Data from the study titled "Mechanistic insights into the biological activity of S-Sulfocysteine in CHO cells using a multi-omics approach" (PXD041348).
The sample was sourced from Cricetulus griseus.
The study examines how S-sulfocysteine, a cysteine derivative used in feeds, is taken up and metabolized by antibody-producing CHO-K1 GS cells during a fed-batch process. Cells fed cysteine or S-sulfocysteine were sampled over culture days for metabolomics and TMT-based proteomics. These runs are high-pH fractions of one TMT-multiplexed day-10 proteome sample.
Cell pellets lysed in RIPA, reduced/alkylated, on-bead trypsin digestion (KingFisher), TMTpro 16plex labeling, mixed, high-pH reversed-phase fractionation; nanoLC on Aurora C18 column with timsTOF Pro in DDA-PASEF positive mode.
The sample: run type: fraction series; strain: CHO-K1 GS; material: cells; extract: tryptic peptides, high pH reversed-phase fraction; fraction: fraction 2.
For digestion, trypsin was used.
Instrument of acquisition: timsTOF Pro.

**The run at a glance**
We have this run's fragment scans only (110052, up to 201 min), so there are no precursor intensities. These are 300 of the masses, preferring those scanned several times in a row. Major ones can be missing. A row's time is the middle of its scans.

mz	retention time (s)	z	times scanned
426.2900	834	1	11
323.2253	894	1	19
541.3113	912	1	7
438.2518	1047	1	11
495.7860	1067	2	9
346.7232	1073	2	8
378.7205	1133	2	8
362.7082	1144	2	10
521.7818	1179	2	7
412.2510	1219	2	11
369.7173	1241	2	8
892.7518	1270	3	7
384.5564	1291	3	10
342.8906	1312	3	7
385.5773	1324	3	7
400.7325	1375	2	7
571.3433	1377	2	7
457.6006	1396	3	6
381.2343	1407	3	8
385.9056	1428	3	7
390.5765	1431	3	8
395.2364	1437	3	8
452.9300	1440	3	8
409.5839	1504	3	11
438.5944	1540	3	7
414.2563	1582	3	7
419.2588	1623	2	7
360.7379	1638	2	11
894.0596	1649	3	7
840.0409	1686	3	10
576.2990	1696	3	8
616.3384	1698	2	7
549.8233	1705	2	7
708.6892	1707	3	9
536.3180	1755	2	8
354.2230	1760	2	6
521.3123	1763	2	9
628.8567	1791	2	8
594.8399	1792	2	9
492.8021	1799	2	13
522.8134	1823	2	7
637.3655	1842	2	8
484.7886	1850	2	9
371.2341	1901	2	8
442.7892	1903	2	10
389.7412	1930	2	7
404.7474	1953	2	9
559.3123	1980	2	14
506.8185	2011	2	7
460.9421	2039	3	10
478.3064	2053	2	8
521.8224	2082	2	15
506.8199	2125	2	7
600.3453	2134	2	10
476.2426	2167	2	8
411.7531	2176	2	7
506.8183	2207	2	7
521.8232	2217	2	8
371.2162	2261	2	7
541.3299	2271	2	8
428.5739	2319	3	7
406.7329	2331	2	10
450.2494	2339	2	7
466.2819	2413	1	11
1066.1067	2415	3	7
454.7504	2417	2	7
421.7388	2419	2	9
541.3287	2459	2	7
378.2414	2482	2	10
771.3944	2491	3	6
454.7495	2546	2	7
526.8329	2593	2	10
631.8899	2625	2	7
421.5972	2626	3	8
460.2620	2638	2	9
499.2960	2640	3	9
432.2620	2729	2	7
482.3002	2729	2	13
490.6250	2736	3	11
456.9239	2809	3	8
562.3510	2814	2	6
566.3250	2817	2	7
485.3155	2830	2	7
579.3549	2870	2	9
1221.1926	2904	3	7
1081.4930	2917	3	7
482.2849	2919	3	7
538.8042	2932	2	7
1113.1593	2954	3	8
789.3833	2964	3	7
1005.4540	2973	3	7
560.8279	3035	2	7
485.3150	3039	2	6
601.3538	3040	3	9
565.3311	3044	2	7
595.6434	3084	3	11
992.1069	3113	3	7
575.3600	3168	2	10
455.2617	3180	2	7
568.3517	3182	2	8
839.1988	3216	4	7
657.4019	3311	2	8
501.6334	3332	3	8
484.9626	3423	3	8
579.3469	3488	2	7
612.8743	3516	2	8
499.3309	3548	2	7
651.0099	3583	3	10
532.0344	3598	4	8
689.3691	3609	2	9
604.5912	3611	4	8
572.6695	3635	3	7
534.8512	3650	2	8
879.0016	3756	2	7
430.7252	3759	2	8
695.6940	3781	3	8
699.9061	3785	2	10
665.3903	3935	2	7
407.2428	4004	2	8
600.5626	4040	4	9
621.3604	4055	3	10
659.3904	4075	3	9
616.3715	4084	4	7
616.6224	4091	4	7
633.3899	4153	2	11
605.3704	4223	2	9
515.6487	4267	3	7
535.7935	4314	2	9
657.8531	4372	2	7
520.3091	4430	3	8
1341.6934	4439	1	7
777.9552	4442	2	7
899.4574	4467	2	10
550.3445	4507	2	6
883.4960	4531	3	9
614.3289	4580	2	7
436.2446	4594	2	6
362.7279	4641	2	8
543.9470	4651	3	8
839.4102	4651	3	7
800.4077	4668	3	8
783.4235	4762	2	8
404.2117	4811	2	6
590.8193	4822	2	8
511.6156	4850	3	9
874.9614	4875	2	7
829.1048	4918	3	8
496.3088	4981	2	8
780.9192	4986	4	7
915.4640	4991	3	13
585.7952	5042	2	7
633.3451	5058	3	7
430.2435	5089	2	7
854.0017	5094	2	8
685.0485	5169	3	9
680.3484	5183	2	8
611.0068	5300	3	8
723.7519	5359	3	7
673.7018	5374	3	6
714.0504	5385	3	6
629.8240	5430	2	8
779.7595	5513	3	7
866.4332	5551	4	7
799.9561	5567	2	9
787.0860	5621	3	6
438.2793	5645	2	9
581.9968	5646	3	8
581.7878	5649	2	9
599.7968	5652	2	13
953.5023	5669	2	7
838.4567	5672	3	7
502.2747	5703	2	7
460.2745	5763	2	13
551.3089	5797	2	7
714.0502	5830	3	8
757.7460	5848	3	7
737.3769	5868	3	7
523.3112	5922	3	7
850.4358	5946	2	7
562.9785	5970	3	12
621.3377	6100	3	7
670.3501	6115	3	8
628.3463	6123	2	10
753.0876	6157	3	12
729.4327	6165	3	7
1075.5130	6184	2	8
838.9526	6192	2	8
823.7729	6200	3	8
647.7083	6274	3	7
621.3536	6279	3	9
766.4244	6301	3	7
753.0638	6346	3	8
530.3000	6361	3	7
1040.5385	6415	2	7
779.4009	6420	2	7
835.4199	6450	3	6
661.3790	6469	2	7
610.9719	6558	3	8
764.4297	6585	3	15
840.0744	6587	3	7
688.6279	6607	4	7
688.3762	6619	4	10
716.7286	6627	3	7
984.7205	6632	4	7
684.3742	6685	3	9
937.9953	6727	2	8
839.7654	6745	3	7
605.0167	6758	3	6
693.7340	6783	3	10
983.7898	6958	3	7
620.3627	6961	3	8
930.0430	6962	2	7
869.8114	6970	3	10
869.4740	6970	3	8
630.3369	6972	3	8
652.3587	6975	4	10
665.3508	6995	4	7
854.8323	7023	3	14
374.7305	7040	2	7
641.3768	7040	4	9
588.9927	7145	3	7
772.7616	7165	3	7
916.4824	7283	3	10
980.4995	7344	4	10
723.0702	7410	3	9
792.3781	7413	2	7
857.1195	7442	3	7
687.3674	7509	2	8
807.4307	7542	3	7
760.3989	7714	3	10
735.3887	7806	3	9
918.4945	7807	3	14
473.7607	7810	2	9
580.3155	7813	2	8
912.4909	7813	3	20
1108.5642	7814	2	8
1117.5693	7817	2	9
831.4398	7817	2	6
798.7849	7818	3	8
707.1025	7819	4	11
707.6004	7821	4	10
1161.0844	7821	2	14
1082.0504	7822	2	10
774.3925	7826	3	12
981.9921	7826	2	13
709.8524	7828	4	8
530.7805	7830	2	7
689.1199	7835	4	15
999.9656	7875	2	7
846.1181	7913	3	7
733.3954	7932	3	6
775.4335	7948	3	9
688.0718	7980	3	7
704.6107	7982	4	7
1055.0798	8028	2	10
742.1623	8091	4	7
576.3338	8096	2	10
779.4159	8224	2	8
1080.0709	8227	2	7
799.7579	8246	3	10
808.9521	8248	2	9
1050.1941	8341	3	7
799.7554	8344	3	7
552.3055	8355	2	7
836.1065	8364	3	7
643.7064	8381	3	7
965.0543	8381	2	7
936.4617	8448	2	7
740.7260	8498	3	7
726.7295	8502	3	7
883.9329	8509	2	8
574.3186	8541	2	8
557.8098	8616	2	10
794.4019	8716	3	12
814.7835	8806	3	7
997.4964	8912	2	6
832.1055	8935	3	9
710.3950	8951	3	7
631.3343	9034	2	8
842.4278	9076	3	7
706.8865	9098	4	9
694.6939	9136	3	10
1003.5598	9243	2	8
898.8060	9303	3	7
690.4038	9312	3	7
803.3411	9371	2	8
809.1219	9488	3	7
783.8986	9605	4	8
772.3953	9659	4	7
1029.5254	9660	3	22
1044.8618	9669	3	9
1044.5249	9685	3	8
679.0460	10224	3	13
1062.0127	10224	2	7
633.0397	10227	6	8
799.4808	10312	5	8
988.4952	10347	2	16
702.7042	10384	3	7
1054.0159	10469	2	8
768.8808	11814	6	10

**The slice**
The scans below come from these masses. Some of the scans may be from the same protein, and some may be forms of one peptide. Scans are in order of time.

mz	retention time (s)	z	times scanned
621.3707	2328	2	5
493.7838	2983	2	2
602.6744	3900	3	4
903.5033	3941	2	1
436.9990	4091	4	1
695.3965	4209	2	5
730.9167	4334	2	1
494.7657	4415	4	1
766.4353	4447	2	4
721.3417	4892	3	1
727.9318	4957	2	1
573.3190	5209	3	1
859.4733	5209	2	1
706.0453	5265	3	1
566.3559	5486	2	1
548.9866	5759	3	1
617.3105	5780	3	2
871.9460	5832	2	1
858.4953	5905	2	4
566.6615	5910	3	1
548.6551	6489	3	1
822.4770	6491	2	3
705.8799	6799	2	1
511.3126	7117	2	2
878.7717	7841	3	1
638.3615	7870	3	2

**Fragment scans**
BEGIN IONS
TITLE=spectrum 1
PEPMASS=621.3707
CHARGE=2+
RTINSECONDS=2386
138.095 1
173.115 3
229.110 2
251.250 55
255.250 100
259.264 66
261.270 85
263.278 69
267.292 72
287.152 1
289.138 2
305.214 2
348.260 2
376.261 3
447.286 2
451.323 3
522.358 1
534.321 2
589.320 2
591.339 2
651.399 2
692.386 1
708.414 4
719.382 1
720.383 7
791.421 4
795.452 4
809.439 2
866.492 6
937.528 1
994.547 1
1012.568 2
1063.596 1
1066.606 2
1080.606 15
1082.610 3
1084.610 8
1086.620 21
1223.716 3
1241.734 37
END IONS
Peak assignments:
451.323	y1
522.358	y2
651.399	y3
708.414	y4
795.452	y5
866.492	y6
447.286	b2
534.321	b3
591.339	b4
720.383	b5
791.421	b6
348.260	a1
692.386	a5
1241.734	p
305.214	whole tag
Proposed sequence: (+304.21)-AASGEAK(+304.21) (prob. 0.90)
From: Histone H2A type 1 (I79_008702, G3HDT6)

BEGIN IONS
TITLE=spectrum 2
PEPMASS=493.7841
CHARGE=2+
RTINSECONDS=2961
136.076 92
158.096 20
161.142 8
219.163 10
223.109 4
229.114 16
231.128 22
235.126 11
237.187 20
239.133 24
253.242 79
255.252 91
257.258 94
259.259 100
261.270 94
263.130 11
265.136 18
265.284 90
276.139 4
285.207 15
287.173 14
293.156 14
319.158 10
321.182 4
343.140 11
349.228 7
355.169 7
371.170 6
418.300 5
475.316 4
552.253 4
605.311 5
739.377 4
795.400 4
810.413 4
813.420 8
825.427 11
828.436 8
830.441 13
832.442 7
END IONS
Peak assignments: nothing assigned
Proposed sequence: no peptide assigned

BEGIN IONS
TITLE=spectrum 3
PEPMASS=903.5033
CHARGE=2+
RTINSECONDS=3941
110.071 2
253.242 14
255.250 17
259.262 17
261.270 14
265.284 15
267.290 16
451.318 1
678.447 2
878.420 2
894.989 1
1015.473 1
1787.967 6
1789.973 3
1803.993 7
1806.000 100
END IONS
Peak assignments:
451.318	y1
678.447	y3
878.420	b5
1015.473	b6
894.989	p-17^2+
1806.000	p
110.071	immonium H
Proposed sequence: (+304.21)-TENNDHINLK(+304.21) (prob. 0.90)
From: Small ubiquitin-related modifier 2 (SUMO2, Q6LDZ8)

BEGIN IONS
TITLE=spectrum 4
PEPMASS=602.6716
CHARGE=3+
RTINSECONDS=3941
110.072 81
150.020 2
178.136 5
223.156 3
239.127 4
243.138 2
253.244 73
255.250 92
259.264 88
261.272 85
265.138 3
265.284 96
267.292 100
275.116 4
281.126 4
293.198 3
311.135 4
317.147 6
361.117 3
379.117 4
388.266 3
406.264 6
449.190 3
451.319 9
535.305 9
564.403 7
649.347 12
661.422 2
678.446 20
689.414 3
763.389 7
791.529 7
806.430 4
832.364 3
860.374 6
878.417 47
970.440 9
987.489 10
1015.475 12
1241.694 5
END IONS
The same neutral mass as scan 3, in a different charge state and at about the same time. Recurring here: that scan's b5, b6, y1 and y3.
Peak assignments:
451.319	y1
564.403	y2
678.446	y3
791.529	y4
406.264	b1
535.305	b2
649.347	b3
763.389	b4
878.417	b5
1015.475	b6
661.422	y3-17
110.072	immonium H
Proposed sequence: (+304.21)-TENNDHINLK(+304.21) (prob. 0.99)
From: Small ubiquitin-related modifier 2 (SUMO2, Q6LDZ8)

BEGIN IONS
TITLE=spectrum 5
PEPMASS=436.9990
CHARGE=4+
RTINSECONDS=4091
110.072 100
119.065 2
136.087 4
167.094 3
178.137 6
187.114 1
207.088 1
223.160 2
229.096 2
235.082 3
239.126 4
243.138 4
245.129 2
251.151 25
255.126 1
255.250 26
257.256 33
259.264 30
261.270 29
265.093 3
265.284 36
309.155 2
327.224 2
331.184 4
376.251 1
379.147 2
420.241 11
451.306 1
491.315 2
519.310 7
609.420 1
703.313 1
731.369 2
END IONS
Peak assignments:
420.241	b1
519.310	b2
731.369	y3-17
491.315	a2
110.072	immonium H
Proposed sequence: (+304.21)-DVHLIDHC(+57.02)K(+304.21) (prob. 0.80)
From: Protein O-glucosyltransferase 1 (H671_4g13180, A0A061I158), if the peptide is right

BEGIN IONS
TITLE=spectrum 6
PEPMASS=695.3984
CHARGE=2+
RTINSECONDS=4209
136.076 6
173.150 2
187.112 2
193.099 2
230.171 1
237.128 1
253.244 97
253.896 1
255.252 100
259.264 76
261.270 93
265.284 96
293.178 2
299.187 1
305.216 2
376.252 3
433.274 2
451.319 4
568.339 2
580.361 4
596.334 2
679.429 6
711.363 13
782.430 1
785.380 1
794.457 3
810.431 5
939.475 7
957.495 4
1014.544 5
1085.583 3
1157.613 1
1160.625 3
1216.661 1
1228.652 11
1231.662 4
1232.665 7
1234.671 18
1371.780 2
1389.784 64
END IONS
Peak assignments:
451.319	y1
580.361	y2
679.429	y3
794.457	y4
1014.544	y6
376.252	b1
433.274	b2
596.334	b3
711.363	b4
810.431	b5
939.475	b6
568.339	a3
1389.784	p
136.076	immonium Y
305.216	whole tag
Proposed sequence: (+304.21)-AGYDVEK(+304.21) (prob. 0.90)
From: Histone H2A type 1 (I79_008702, G3HDT6)

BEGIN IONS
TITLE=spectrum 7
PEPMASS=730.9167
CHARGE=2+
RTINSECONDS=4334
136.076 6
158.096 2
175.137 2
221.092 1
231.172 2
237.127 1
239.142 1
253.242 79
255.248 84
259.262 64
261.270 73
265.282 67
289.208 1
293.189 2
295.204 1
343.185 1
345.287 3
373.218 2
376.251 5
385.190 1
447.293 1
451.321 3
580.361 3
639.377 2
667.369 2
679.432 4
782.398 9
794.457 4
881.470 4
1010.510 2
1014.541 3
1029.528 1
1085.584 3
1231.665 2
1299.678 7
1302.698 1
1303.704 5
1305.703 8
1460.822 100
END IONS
Relative to scan 6, the neutral mass is about 71.04 Da heavier. Recurring here: that scan's b1, y1, y2, y3, y4 and y6. Shifted by that mass: scan 6's b3 to 667.369 (b4 here), b4 to 782.398 (b5 here), b5 to 881.470 (b6 here), b6 to 1010.510 (b7 here).
Peak assignments:
451.321	y1
580.361	y2
679.432	y3
794.457	y4
1014.541	y6
1085.584	y7
376.251	b1
447.293	b2
667.369	b4
782.398	b5
881.470	b6
1010.510	b7
639.377	a4
1460.822	p
136.076	immonium Y
Proposed sequence: (+304.21)-AAGYDVEK(+304.21) (prob. 0.90)
From: Histone H2A type 1 (I79_008702, G3HDT6)

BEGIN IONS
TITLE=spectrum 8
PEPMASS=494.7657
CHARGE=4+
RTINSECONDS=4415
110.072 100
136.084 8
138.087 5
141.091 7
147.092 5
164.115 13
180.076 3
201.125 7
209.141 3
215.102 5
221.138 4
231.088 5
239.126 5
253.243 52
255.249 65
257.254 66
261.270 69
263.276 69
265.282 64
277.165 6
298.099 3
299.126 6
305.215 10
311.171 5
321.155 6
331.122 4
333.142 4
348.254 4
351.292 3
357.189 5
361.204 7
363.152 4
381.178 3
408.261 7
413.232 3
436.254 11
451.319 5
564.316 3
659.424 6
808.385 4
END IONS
Peak assignments:
451.319	y1
659.424	y3
436.254	b1
564.316	b2
808.385	b4
408.261	a1
110.072	immonium H
305.215	whole tag
Proposed sequence: (+304.21)-MQEDLC(+57.02)HVAHK(+304.21) (prob. 0.95)
From: Oxysterol-binding protein (Osbpl3, A0A8C2MEM6)

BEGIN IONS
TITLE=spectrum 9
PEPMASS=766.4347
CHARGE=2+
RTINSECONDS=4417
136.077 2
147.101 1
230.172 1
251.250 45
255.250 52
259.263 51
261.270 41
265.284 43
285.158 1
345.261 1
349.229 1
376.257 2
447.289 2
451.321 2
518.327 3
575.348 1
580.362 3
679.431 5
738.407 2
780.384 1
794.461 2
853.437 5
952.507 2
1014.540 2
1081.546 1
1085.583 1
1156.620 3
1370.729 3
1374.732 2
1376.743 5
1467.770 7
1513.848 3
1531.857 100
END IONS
Relative to scan 7, the neutral mass is about 71.04 Da heavier. Recurring here: scan 7's b1, b2, y1, y2, y3, y4, y6 and y7. Moved by the same mass: that scan's b4 to 738.407 (b5 here), b5 to 853.437 (b6 here), b6 to 952.507 (b7 here), b7 to 1081.546 (b8 here).
Peak assignments:
451.321	y1
580.362	y2
679.431	y3
794.461	y4
1014.540	y6
1085.583	y7
1156.620	y8
376.257	b1
447.289	b2
518.327	b3
575.348	b4
738.407	b5
853.437	b6
952.507	b7
1081.546	b8
1531.857	p
136.077	immonium Y
Proposed sequence: (+304.21)-AAAGYDVEK(+304.21) (prob. 0.90)
From: Histone H2A type 1 (I79_008702, G3HDT6)

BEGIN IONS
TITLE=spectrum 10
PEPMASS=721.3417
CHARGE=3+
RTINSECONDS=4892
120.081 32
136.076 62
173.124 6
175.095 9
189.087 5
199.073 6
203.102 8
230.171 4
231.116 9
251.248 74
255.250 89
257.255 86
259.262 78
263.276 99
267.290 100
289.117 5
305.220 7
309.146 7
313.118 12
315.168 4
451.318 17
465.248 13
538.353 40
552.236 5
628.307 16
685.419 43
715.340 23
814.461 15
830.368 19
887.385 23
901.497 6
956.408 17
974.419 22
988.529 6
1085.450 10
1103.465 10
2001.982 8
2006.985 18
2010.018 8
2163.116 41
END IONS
Peak assignments:
451.318	y1
538.353	y2
685.419	y3
814.461	y4
901.497	y5
988.529	y6
465.248	b1
628.307	b2
715.340	b3
830.368	b4
887.385	b5
974.419	b6
1103.465	b7
956.408	b6-18
1085.450	b7-18
120.081	immonium F
136.076	immonium Y
Proposed sequence: (+304.21)-C(+57.02)YSDGSEASSEFSK(+304.21) (prob. 0.99)
From: Oxysterol-binding protein (Osbpl3, A0A8C2MEM6)

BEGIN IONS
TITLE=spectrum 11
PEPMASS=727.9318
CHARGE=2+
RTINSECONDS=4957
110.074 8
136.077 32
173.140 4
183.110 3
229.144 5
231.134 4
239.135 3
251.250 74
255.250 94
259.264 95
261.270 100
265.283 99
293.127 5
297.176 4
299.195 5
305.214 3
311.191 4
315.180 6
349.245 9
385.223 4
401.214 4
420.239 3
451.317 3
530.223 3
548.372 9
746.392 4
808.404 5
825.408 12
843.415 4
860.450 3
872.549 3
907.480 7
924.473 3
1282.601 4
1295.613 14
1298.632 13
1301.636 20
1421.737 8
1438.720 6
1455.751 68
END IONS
Peak assignments:
451.317	y1
548.372	y2
872.549	y5
420.239	b1
808.404	b4
907.480	b5
136.077	immonium Y
305.214	whole tag
Proposed sequence: (+304.21)-DYPQVPK(+304.21) (prob. 0.90)
From: Protein O-glucosyltransferase 1 (H671_4g13180, A0A061I158)

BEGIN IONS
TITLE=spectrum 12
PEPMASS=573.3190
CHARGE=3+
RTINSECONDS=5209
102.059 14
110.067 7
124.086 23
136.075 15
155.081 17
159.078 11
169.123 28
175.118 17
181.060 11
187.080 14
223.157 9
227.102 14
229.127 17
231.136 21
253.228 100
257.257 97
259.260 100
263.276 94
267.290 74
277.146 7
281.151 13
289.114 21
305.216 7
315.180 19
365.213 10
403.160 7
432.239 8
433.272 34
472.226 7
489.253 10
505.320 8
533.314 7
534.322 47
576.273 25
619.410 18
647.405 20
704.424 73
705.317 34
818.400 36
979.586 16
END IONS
Peak assignments:
175.118	y1
576.273	y6
705.317	y7
818.400	y8
433.272	b1
534.322	b2
647.405	b3
704.424	b4
229.127	y2-17
619.410	a3
305.216	whole tag
Proposed sequence: (+304.21)-QTLGPVLESGGEAR (prob. 0.99)
From: Oxysterol-binding protein (Osbpl3, A0A8C2MEM6)

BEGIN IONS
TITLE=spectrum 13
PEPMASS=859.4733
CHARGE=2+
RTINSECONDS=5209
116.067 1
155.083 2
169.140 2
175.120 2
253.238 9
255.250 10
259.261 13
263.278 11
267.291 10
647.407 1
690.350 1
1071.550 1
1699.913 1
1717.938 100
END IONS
Peak assignments:
175.120	y1
1071.550	y11
647.407	b3
1717.938	p
Proposed sequence: (+304.21)-QTLGPVLESGGEAR (prob. 0.60)
From: Oxysterol-binding protein (Osbpl3, A0A8C2MEM6), if the peptide is right

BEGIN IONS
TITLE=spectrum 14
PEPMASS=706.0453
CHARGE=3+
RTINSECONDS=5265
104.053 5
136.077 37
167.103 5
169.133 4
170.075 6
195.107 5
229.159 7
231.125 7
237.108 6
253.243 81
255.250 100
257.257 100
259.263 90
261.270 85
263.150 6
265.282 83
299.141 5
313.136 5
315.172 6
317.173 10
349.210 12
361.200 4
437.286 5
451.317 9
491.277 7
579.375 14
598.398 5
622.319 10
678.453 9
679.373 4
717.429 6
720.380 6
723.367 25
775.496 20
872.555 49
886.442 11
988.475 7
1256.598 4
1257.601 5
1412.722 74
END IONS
Peak assignments:
451.317	y1
579.375	y2
678.453	y3
775.496	y4
872.555	y5
491.277	b2
622.319	b3
723.367	b4
886.442	b5
104.053	immonium M
136.077	immonium Y
Proposed sequence: (+304.21)-GEMTYTQEPPVQK(+304.21) (prob. 0.99)
From: Oxysterol-binding protein (Osbpl3, A0A8C2MEM6)

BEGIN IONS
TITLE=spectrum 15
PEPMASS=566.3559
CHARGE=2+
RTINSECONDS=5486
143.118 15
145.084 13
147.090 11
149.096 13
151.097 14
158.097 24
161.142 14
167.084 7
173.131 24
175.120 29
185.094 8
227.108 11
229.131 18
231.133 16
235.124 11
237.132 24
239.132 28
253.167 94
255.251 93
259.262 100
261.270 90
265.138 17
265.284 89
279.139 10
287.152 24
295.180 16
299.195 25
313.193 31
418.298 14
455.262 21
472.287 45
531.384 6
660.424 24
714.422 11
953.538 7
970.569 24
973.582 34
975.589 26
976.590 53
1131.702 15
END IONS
Peak assignments: nothing assigned
Proposed sequence: none found

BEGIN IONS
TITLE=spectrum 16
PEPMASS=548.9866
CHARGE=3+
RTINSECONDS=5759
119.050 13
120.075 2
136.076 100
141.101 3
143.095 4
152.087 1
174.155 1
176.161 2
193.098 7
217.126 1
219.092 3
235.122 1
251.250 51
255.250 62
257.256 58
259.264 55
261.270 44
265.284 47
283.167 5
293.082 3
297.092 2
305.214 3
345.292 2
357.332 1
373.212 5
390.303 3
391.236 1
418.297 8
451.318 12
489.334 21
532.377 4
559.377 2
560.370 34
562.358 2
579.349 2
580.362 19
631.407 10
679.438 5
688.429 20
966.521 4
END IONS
Compared with scan 9, the neutral mass is about 113.08 Da heavier. Recurring here: that scan's y1 and y2. Moved by the same mass: scan 9's b1 to 489.334 (b2 here), b2 to 560.370 (b3 here), b3 to 631.407 (b4 here), b4 to 688.429 (b5 here), b6 to 966.521 (b7 here).
Peak assignments:
451.318	y1
580.362	y2
418.297	b1
489.334	b2
560.370	b3
631.407	b4
688.429	b5
966.521	b7
390.303	a1
532.377	a3
136.076	immonium Y
305.214	whole tag
Proposed sequence: (+304.21)-LAAAGYDVEK(+304.21) (prob. 0.99)
From: Histone H2A type 1 (I79_008702, G3HDT6)

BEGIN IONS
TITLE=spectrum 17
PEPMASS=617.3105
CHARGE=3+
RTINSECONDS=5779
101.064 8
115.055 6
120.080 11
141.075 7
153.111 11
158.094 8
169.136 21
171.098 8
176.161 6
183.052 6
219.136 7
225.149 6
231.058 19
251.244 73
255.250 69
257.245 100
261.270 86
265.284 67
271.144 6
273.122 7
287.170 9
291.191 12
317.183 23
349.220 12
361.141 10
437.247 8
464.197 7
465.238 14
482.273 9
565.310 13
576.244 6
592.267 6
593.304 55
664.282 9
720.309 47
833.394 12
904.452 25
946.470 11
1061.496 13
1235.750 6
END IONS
Peak assignments:
464.197	y3
720.309	y6
833.394	y7
946.470	y8
1061.496	y9
465.238	b1
593.304	b2
904.452	b5
158.094	y1-17
437.247	a1
565.310	a2
Proposed sequence: (+304.21)-C(+57.02)QPVDLLGAQEC(+57.02)R (prob. 0.99)
From: Disintegrin and metalloproteinase domain-containing protein 15 isoform X3 (Adam15, A0A9J7H8T3)

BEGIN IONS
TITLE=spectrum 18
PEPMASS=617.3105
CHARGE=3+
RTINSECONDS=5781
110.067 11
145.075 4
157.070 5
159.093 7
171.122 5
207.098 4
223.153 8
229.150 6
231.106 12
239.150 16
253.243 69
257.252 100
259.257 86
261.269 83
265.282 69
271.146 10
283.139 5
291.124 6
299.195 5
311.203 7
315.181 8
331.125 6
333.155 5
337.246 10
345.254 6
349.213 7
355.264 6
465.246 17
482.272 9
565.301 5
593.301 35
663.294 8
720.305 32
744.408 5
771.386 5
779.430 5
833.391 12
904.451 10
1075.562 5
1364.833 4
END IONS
The same precursor as scan 17 and at about the same time. The peaks in common include that scan's b1, b2, b5, y6 and y7.
Peak assignments:
663.294	y5
720.305	y6
833.391	y7
465.246	b1
593.301	b2
904.451	b5
565.301	a2
Proposed sequence: (+304.21)-C(+57.02)QPVDLLGAQEC(+57.02)R (prob. 0.99)
From: Disintegrin and metalloproteinase domain-containing protein 15 isoform X3 (Adam15, A0A9J7H8T3)

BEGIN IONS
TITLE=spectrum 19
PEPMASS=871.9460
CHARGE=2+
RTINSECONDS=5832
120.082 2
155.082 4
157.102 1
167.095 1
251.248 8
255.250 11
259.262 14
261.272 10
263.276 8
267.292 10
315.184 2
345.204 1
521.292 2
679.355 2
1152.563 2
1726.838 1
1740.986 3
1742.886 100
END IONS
Peak assignments:
521.292	b2
679.355	b4
1742.886	p
120.082	immonium F
Proposed sequence: (+304.21)-TDSAPGVFDSISSR (prob. 0.60)
From: Oxysterol-binding protein (Osbpl3, A0A8C2MEM6), if the peptide is right

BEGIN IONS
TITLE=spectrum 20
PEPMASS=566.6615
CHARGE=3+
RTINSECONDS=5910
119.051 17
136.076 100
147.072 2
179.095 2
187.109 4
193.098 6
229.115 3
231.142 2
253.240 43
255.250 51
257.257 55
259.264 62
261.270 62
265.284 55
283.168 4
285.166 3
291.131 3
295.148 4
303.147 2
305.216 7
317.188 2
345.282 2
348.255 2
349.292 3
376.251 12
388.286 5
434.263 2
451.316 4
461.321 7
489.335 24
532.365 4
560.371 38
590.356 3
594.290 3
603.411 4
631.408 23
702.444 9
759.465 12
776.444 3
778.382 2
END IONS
Peak assignments:
451.316	y1
776.444	y4
376.251	b1
489.335	b2
560.371	b3
631.408	b4
702.444	b5
759.465	b6
348.255	a1
603.411	a4
136.076	immonium Y
305.216	whole tag
Proposed sequence: (+304.21)-ALAAAGYD(-18.01)VEK(+304.21) (prob. 0.50); alternatively (+304.21)-ALAAAGYDVE(-18.01)K(+304.21) (prob. 0.40)
Too few site-determining ions to place the modification firmly.
From: Histone H2A type 1 (I79_008702, G3HDT6)

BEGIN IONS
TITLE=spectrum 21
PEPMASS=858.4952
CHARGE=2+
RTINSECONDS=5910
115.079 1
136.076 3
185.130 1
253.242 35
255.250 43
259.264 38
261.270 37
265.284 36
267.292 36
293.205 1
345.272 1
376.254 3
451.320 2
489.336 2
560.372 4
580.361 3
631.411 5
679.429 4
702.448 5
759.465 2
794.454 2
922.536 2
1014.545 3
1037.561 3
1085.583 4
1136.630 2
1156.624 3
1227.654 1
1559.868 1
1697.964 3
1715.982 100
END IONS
Relative to scan 16, the neutral mass is about 71.04 Da heavier. Recurring here: that scan's y1 and y2. Shifted by that mass: scan 16's b1 to 489.336 (b2 here), b2 to 560.372 (b3 here), b3 to 631.411 (b4 here), b4 to 702.448 (b5 here), b5 to 759.465 (b6 here).
Peak assignments:
451.320	y1
580.361	y2
679.429	y3
794.454	y4
1014.545	y6
1085.583	y7
1156.624	y8
1227.654	y9
376.254	b1
489.336	b2
560.372	b3
631.411	b4
702.448	b5
759.465	b6
922.536	b7
1037.561	b8
1136.630	b9
1715.982	p
136.076	immonium Y
Proposed sequence: (+304.21)-ALAAAGYDVEK(+304.21) (prob. 0.90)
From: Histone H2A type 1 (I79_008702, G3HDT6)

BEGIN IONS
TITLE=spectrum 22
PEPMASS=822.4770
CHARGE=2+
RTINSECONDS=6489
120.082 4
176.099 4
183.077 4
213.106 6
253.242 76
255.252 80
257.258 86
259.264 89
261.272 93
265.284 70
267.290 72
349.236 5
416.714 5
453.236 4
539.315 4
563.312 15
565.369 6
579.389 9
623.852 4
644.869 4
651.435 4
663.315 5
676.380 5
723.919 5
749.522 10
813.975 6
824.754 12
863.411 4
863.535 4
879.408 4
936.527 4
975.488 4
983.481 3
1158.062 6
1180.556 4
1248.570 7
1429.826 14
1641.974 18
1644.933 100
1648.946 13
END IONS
Peak assignments:
579.389	y2
676.380	b3
936.527	b5
813.975	p-17^2+
120.082	immonium F
Proposed sequence: (+304.21)-EELFIEQK(+304.21) (prob. 0.90)
From: Nucleolar protein 7 (Nol7, A0A3L7GNY6)

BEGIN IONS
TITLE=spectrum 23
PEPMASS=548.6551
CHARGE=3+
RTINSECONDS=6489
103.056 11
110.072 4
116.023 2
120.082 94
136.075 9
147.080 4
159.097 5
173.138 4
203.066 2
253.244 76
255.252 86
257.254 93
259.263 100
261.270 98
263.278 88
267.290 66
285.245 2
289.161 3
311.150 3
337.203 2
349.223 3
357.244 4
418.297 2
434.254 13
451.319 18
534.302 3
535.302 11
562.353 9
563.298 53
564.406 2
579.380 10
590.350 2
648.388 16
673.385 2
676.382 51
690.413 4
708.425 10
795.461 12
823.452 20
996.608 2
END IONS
Peak assignments:
451.319	y1
579.380	y2
708.425	y3
434.254	b1
563.298	b2
676.382	b3
823.452	b4
562.353	y2-17
690.413	y3-18
535.302	a2
648.388	a3
795.461	a4
120.082	immonium F
Proposed sequence: (+304.21)-EELFIEQK(+304.21) (prob. 0.99)
From: Nucleolar protein 7 (Nol7, A0A3L7GNY6)

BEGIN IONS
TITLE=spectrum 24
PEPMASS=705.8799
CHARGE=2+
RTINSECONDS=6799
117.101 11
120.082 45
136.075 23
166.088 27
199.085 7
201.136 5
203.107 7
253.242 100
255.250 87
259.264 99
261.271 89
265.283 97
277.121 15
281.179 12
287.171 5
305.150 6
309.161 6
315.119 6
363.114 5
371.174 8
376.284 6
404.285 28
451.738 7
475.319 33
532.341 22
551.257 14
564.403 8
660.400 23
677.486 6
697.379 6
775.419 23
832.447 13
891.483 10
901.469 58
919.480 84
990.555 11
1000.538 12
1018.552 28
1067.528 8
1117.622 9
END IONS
Peak assignments:
166.088	y1
404.285	b1
475.319	b2
532.341	b3
660.400	b4
775.419	b5
832.447	b6
919.480	b7
1018.552	b8
1117.622	b9
277.121	y2-17
901.469	b7-18
1000.538	b8-18
376.284	a1
891.483	a7
990.555	a8
697.379	p-17^2+
120.082	immonium F
Proposed sequence: (+304.21)-VAGQDGSVVQF (prob. 0.99)
From: Small ubiquitin-related modifier 2 (SUMO2, Q6LDZ8)

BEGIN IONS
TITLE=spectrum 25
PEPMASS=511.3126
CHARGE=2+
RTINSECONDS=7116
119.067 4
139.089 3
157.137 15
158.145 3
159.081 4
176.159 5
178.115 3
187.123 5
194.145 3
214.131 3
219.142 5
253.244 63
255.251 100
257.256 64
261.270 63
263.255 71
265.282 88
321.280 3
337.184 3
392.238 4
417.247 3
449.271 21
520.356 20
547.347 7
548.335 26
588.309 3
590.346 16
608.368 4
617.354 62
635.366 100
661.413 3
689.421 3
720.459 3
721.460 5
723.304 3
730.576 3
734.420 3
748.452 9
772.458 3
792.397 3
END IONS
Peak assignments:
449.271	b2
548.335	b3
635.366	b4
748.452	b5
617.354	b4-18
720.459	a5
Proposed sequence: (+304.21)-SGVSLAAL (prob. 0.90)
From: Histone H2A type 1 (I79_008702, G3HDT6)

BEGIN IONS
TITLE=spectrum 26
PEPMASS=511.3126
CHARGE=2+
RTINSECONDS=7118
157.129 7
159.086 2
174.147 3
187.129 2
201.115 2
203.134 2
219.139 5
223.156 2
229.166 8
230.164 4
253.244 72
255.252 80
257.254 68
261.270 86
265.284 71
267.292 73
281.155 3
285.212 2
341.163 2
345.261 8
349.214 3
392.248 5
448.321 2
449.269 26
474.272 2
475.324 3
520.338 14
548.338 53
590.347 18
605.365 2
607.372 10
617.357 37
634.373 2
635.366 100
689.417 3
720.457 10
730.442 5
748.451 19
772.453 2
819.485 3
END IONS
Same precursor as scan 25 and at about the same time. Shared peaks include that scan's b2, b3, b4 and b5.
Peak assignments:
392.248	b1
449.269	b2
548.338	b3
635.366	b4
748.451	b5
819.485	b6
617.357	b4-18
730.442	b5-18
520.338	a3
607.372	a4
720.457	a5
Proposed sequence: (+304.21)-SGVSLAAL (prob. 0.98)
From: Histone H2A type 1 (I79_008702, G3HDT6)

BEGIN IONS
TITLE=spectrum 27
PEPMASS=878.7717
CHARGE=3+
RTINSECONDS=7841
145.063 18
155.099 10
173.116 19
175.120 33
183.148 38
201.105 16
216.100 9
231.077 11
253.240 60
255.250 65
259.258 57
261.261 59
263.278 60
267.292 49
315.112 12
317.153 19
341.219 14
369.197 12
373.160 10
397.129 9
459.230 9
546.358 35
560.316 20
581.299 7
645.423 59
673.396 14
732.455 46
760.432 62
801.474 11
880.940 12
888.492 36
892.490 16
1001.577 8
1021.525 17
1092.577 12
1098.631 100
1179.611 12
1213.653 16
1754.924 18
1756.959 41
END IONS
Peak assignments: nothing assigned
Proposed sequence: unassigned
Seems to contain ions of: (+304.21)-LQVSC(+57.02)EASGDADPLQSLSAGVAR (3+), giving y1 175.120, b2 546.358, y6 560.316, b3 645.423, y7 673.396, b4 732.455, y8 760.432, y9 888.492, b5 892.490, y10 1001.577, b6 1021.525, y11 1098.631, y12 1213.653

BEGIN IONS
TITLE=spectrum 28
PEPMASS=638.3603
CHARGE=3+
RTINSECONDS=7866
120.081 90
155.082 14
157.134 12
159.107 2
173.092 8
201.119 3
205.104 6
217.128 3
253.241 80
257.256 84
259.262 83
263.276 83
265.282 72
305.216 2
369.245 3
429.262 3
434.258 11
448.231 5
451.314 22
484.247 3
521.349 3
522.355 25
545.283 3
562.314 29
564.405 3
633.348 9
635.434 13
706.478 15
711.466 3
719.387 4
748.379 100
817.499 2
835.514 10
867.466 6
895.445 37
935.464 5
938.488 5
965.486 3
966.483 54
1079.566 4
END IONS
Peak assignments:
451.314	y1
564.405	y2
711.466	y3
434.258	b1
719.387	b4
935.464	b6
120.081	immonium F
305.216	whole tag
Proposed sequence: (+304.21)-EGIDSEIGPFIK(+304.21) (prob. 0.90)
From: Tyrosine-protein kinase (Jak1, A0A8C2LLJ5)
Probable co-eluting peptide: (+304.21)-EQADFAIEALAK(+304.21) (3+), giving y2 522.355, b2 562.314, b3 633.348, y4 706.478, b4 748.379, y5 835.514, b5 895.445, b6 966.483, b7 1079.566

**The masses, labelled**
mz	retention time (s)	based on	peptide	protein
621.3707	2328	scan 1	(+304.21)-AASGEAK(+304.21)	Histone H2A type 1 (G3HDT6)
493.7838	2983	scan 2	unknown	-
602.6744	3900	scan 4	(+304.21)-TENNDHINLK(+304.21)	SUMO2
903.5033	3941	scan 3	(+304.21)-TENNDHINLK(+304.21)	SUMO2
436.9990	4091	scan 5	(+304.21)-DVHLIDHC(+57.02)K(+304.21) (uncertain)	Protein O-glucosyltransferase 1 (A0A061I158), if the peptide is right
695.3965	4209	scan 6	(+304.21)-AGYDVEK(+304.21)	Histone H2A type 1 (G3HDT6)
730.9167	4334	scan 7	(+304.21)-AAGYDVEK(+304.21)	Histone H2A type 1 (G3HDT6)
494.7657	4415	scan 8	(+304.21)-MQEDLC(+57.02)HVAHK(+304.21)	Osbpl3
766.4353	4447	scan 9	(+304.21)-AAAGYDVEK(+304.21)	Histone H2A type 1 (G3HDT6)
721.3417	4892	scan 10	(+304.21)-C(+57.02)YSDGSEASSEFSK(+304.21)	Osbpl3
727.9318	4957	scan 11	(+304.21)-DYPQVPK(+304.21)	Protein O-glucosyltransferase 1 (A0A061I158)
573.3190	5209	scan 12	(+304.21)-QTLGPVLESGGEAR	Osbpl3
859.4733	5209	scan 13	(+304.21)-QTLGPVLESGGEAR (uncertain)	Osbpl3, if the peptide is right
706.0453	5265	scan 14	(+304.21)-GEMTYTQEPPVQK(+304.21)	Osbpl3
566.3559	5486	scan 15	unknown	-
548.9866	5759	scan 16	(+304.21)-LAAAGYDVEK(+304.21)	Histone H2A type 1 (G3HDT6)
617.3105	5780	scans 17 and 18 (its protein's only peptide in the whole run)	(+304.21)-C(+57.02)QPVDLLGAQEC(+57.02)R	Adam15 (rests on one peptide)
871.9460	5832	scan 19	(+304.21)-TDSAPGVFDSISSR (uncertain)	Osbpl3, if the peptide is right
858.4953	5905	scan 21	(+304.21)-ALAAAGYDVEK(+304.21)	Histone H2A type 1 (G3HDT6)
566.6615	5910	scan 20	(+304.21)-ALAAAGYD(-18.01)VEK(+304.21) (site uncertain)	Histone H2A type 1 (G3HDT6)
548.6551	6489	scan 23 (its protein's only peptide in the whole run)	(+304.21)-EELFIEQK(+304.21)	Nol7 (rests on one peptide)
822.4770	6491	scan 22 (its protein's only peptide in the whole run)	(+304.21)-EELFIEQK(+304.21)	Nol7 (rests on one peptide)
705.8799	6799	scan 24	(+304.21)-VAGQDGSVVQF	SUMO2
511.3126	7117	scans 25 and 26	(+304.21)-SGVSLAAL	Histone H2A type 1 (G3HDT6)
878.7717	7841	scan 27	unknown	-
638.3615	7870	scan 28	(+304.21)-EGIDSEIGPFIK(+304.21)	Jak1

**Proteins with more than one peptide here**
- Scans 1, 6, 7, 9, 16, 20, 21, 25 and 26: 7 peptides of Histone H2A type 1 (I79_008702, G3HDT6). These scans cover residues 167-174, 177-187 and 223-229 of its 331 residues.
- Scans 3, 4 and 24: 2 peptides of Small ubiquitin-related modifier 2 (SUMO2, Q6LDZ8). These scans cover residues 12-32 of its 95 residues.
- Scans 8, 10, 12 and 14: 4 peptides of Oxysterol-binding protein (Osbpl3, A0A8C2MEM6). These scans cover residues 42-54, 317-341 and 495-508 of its 886 residues. Scans 13 and 19 may belong here too.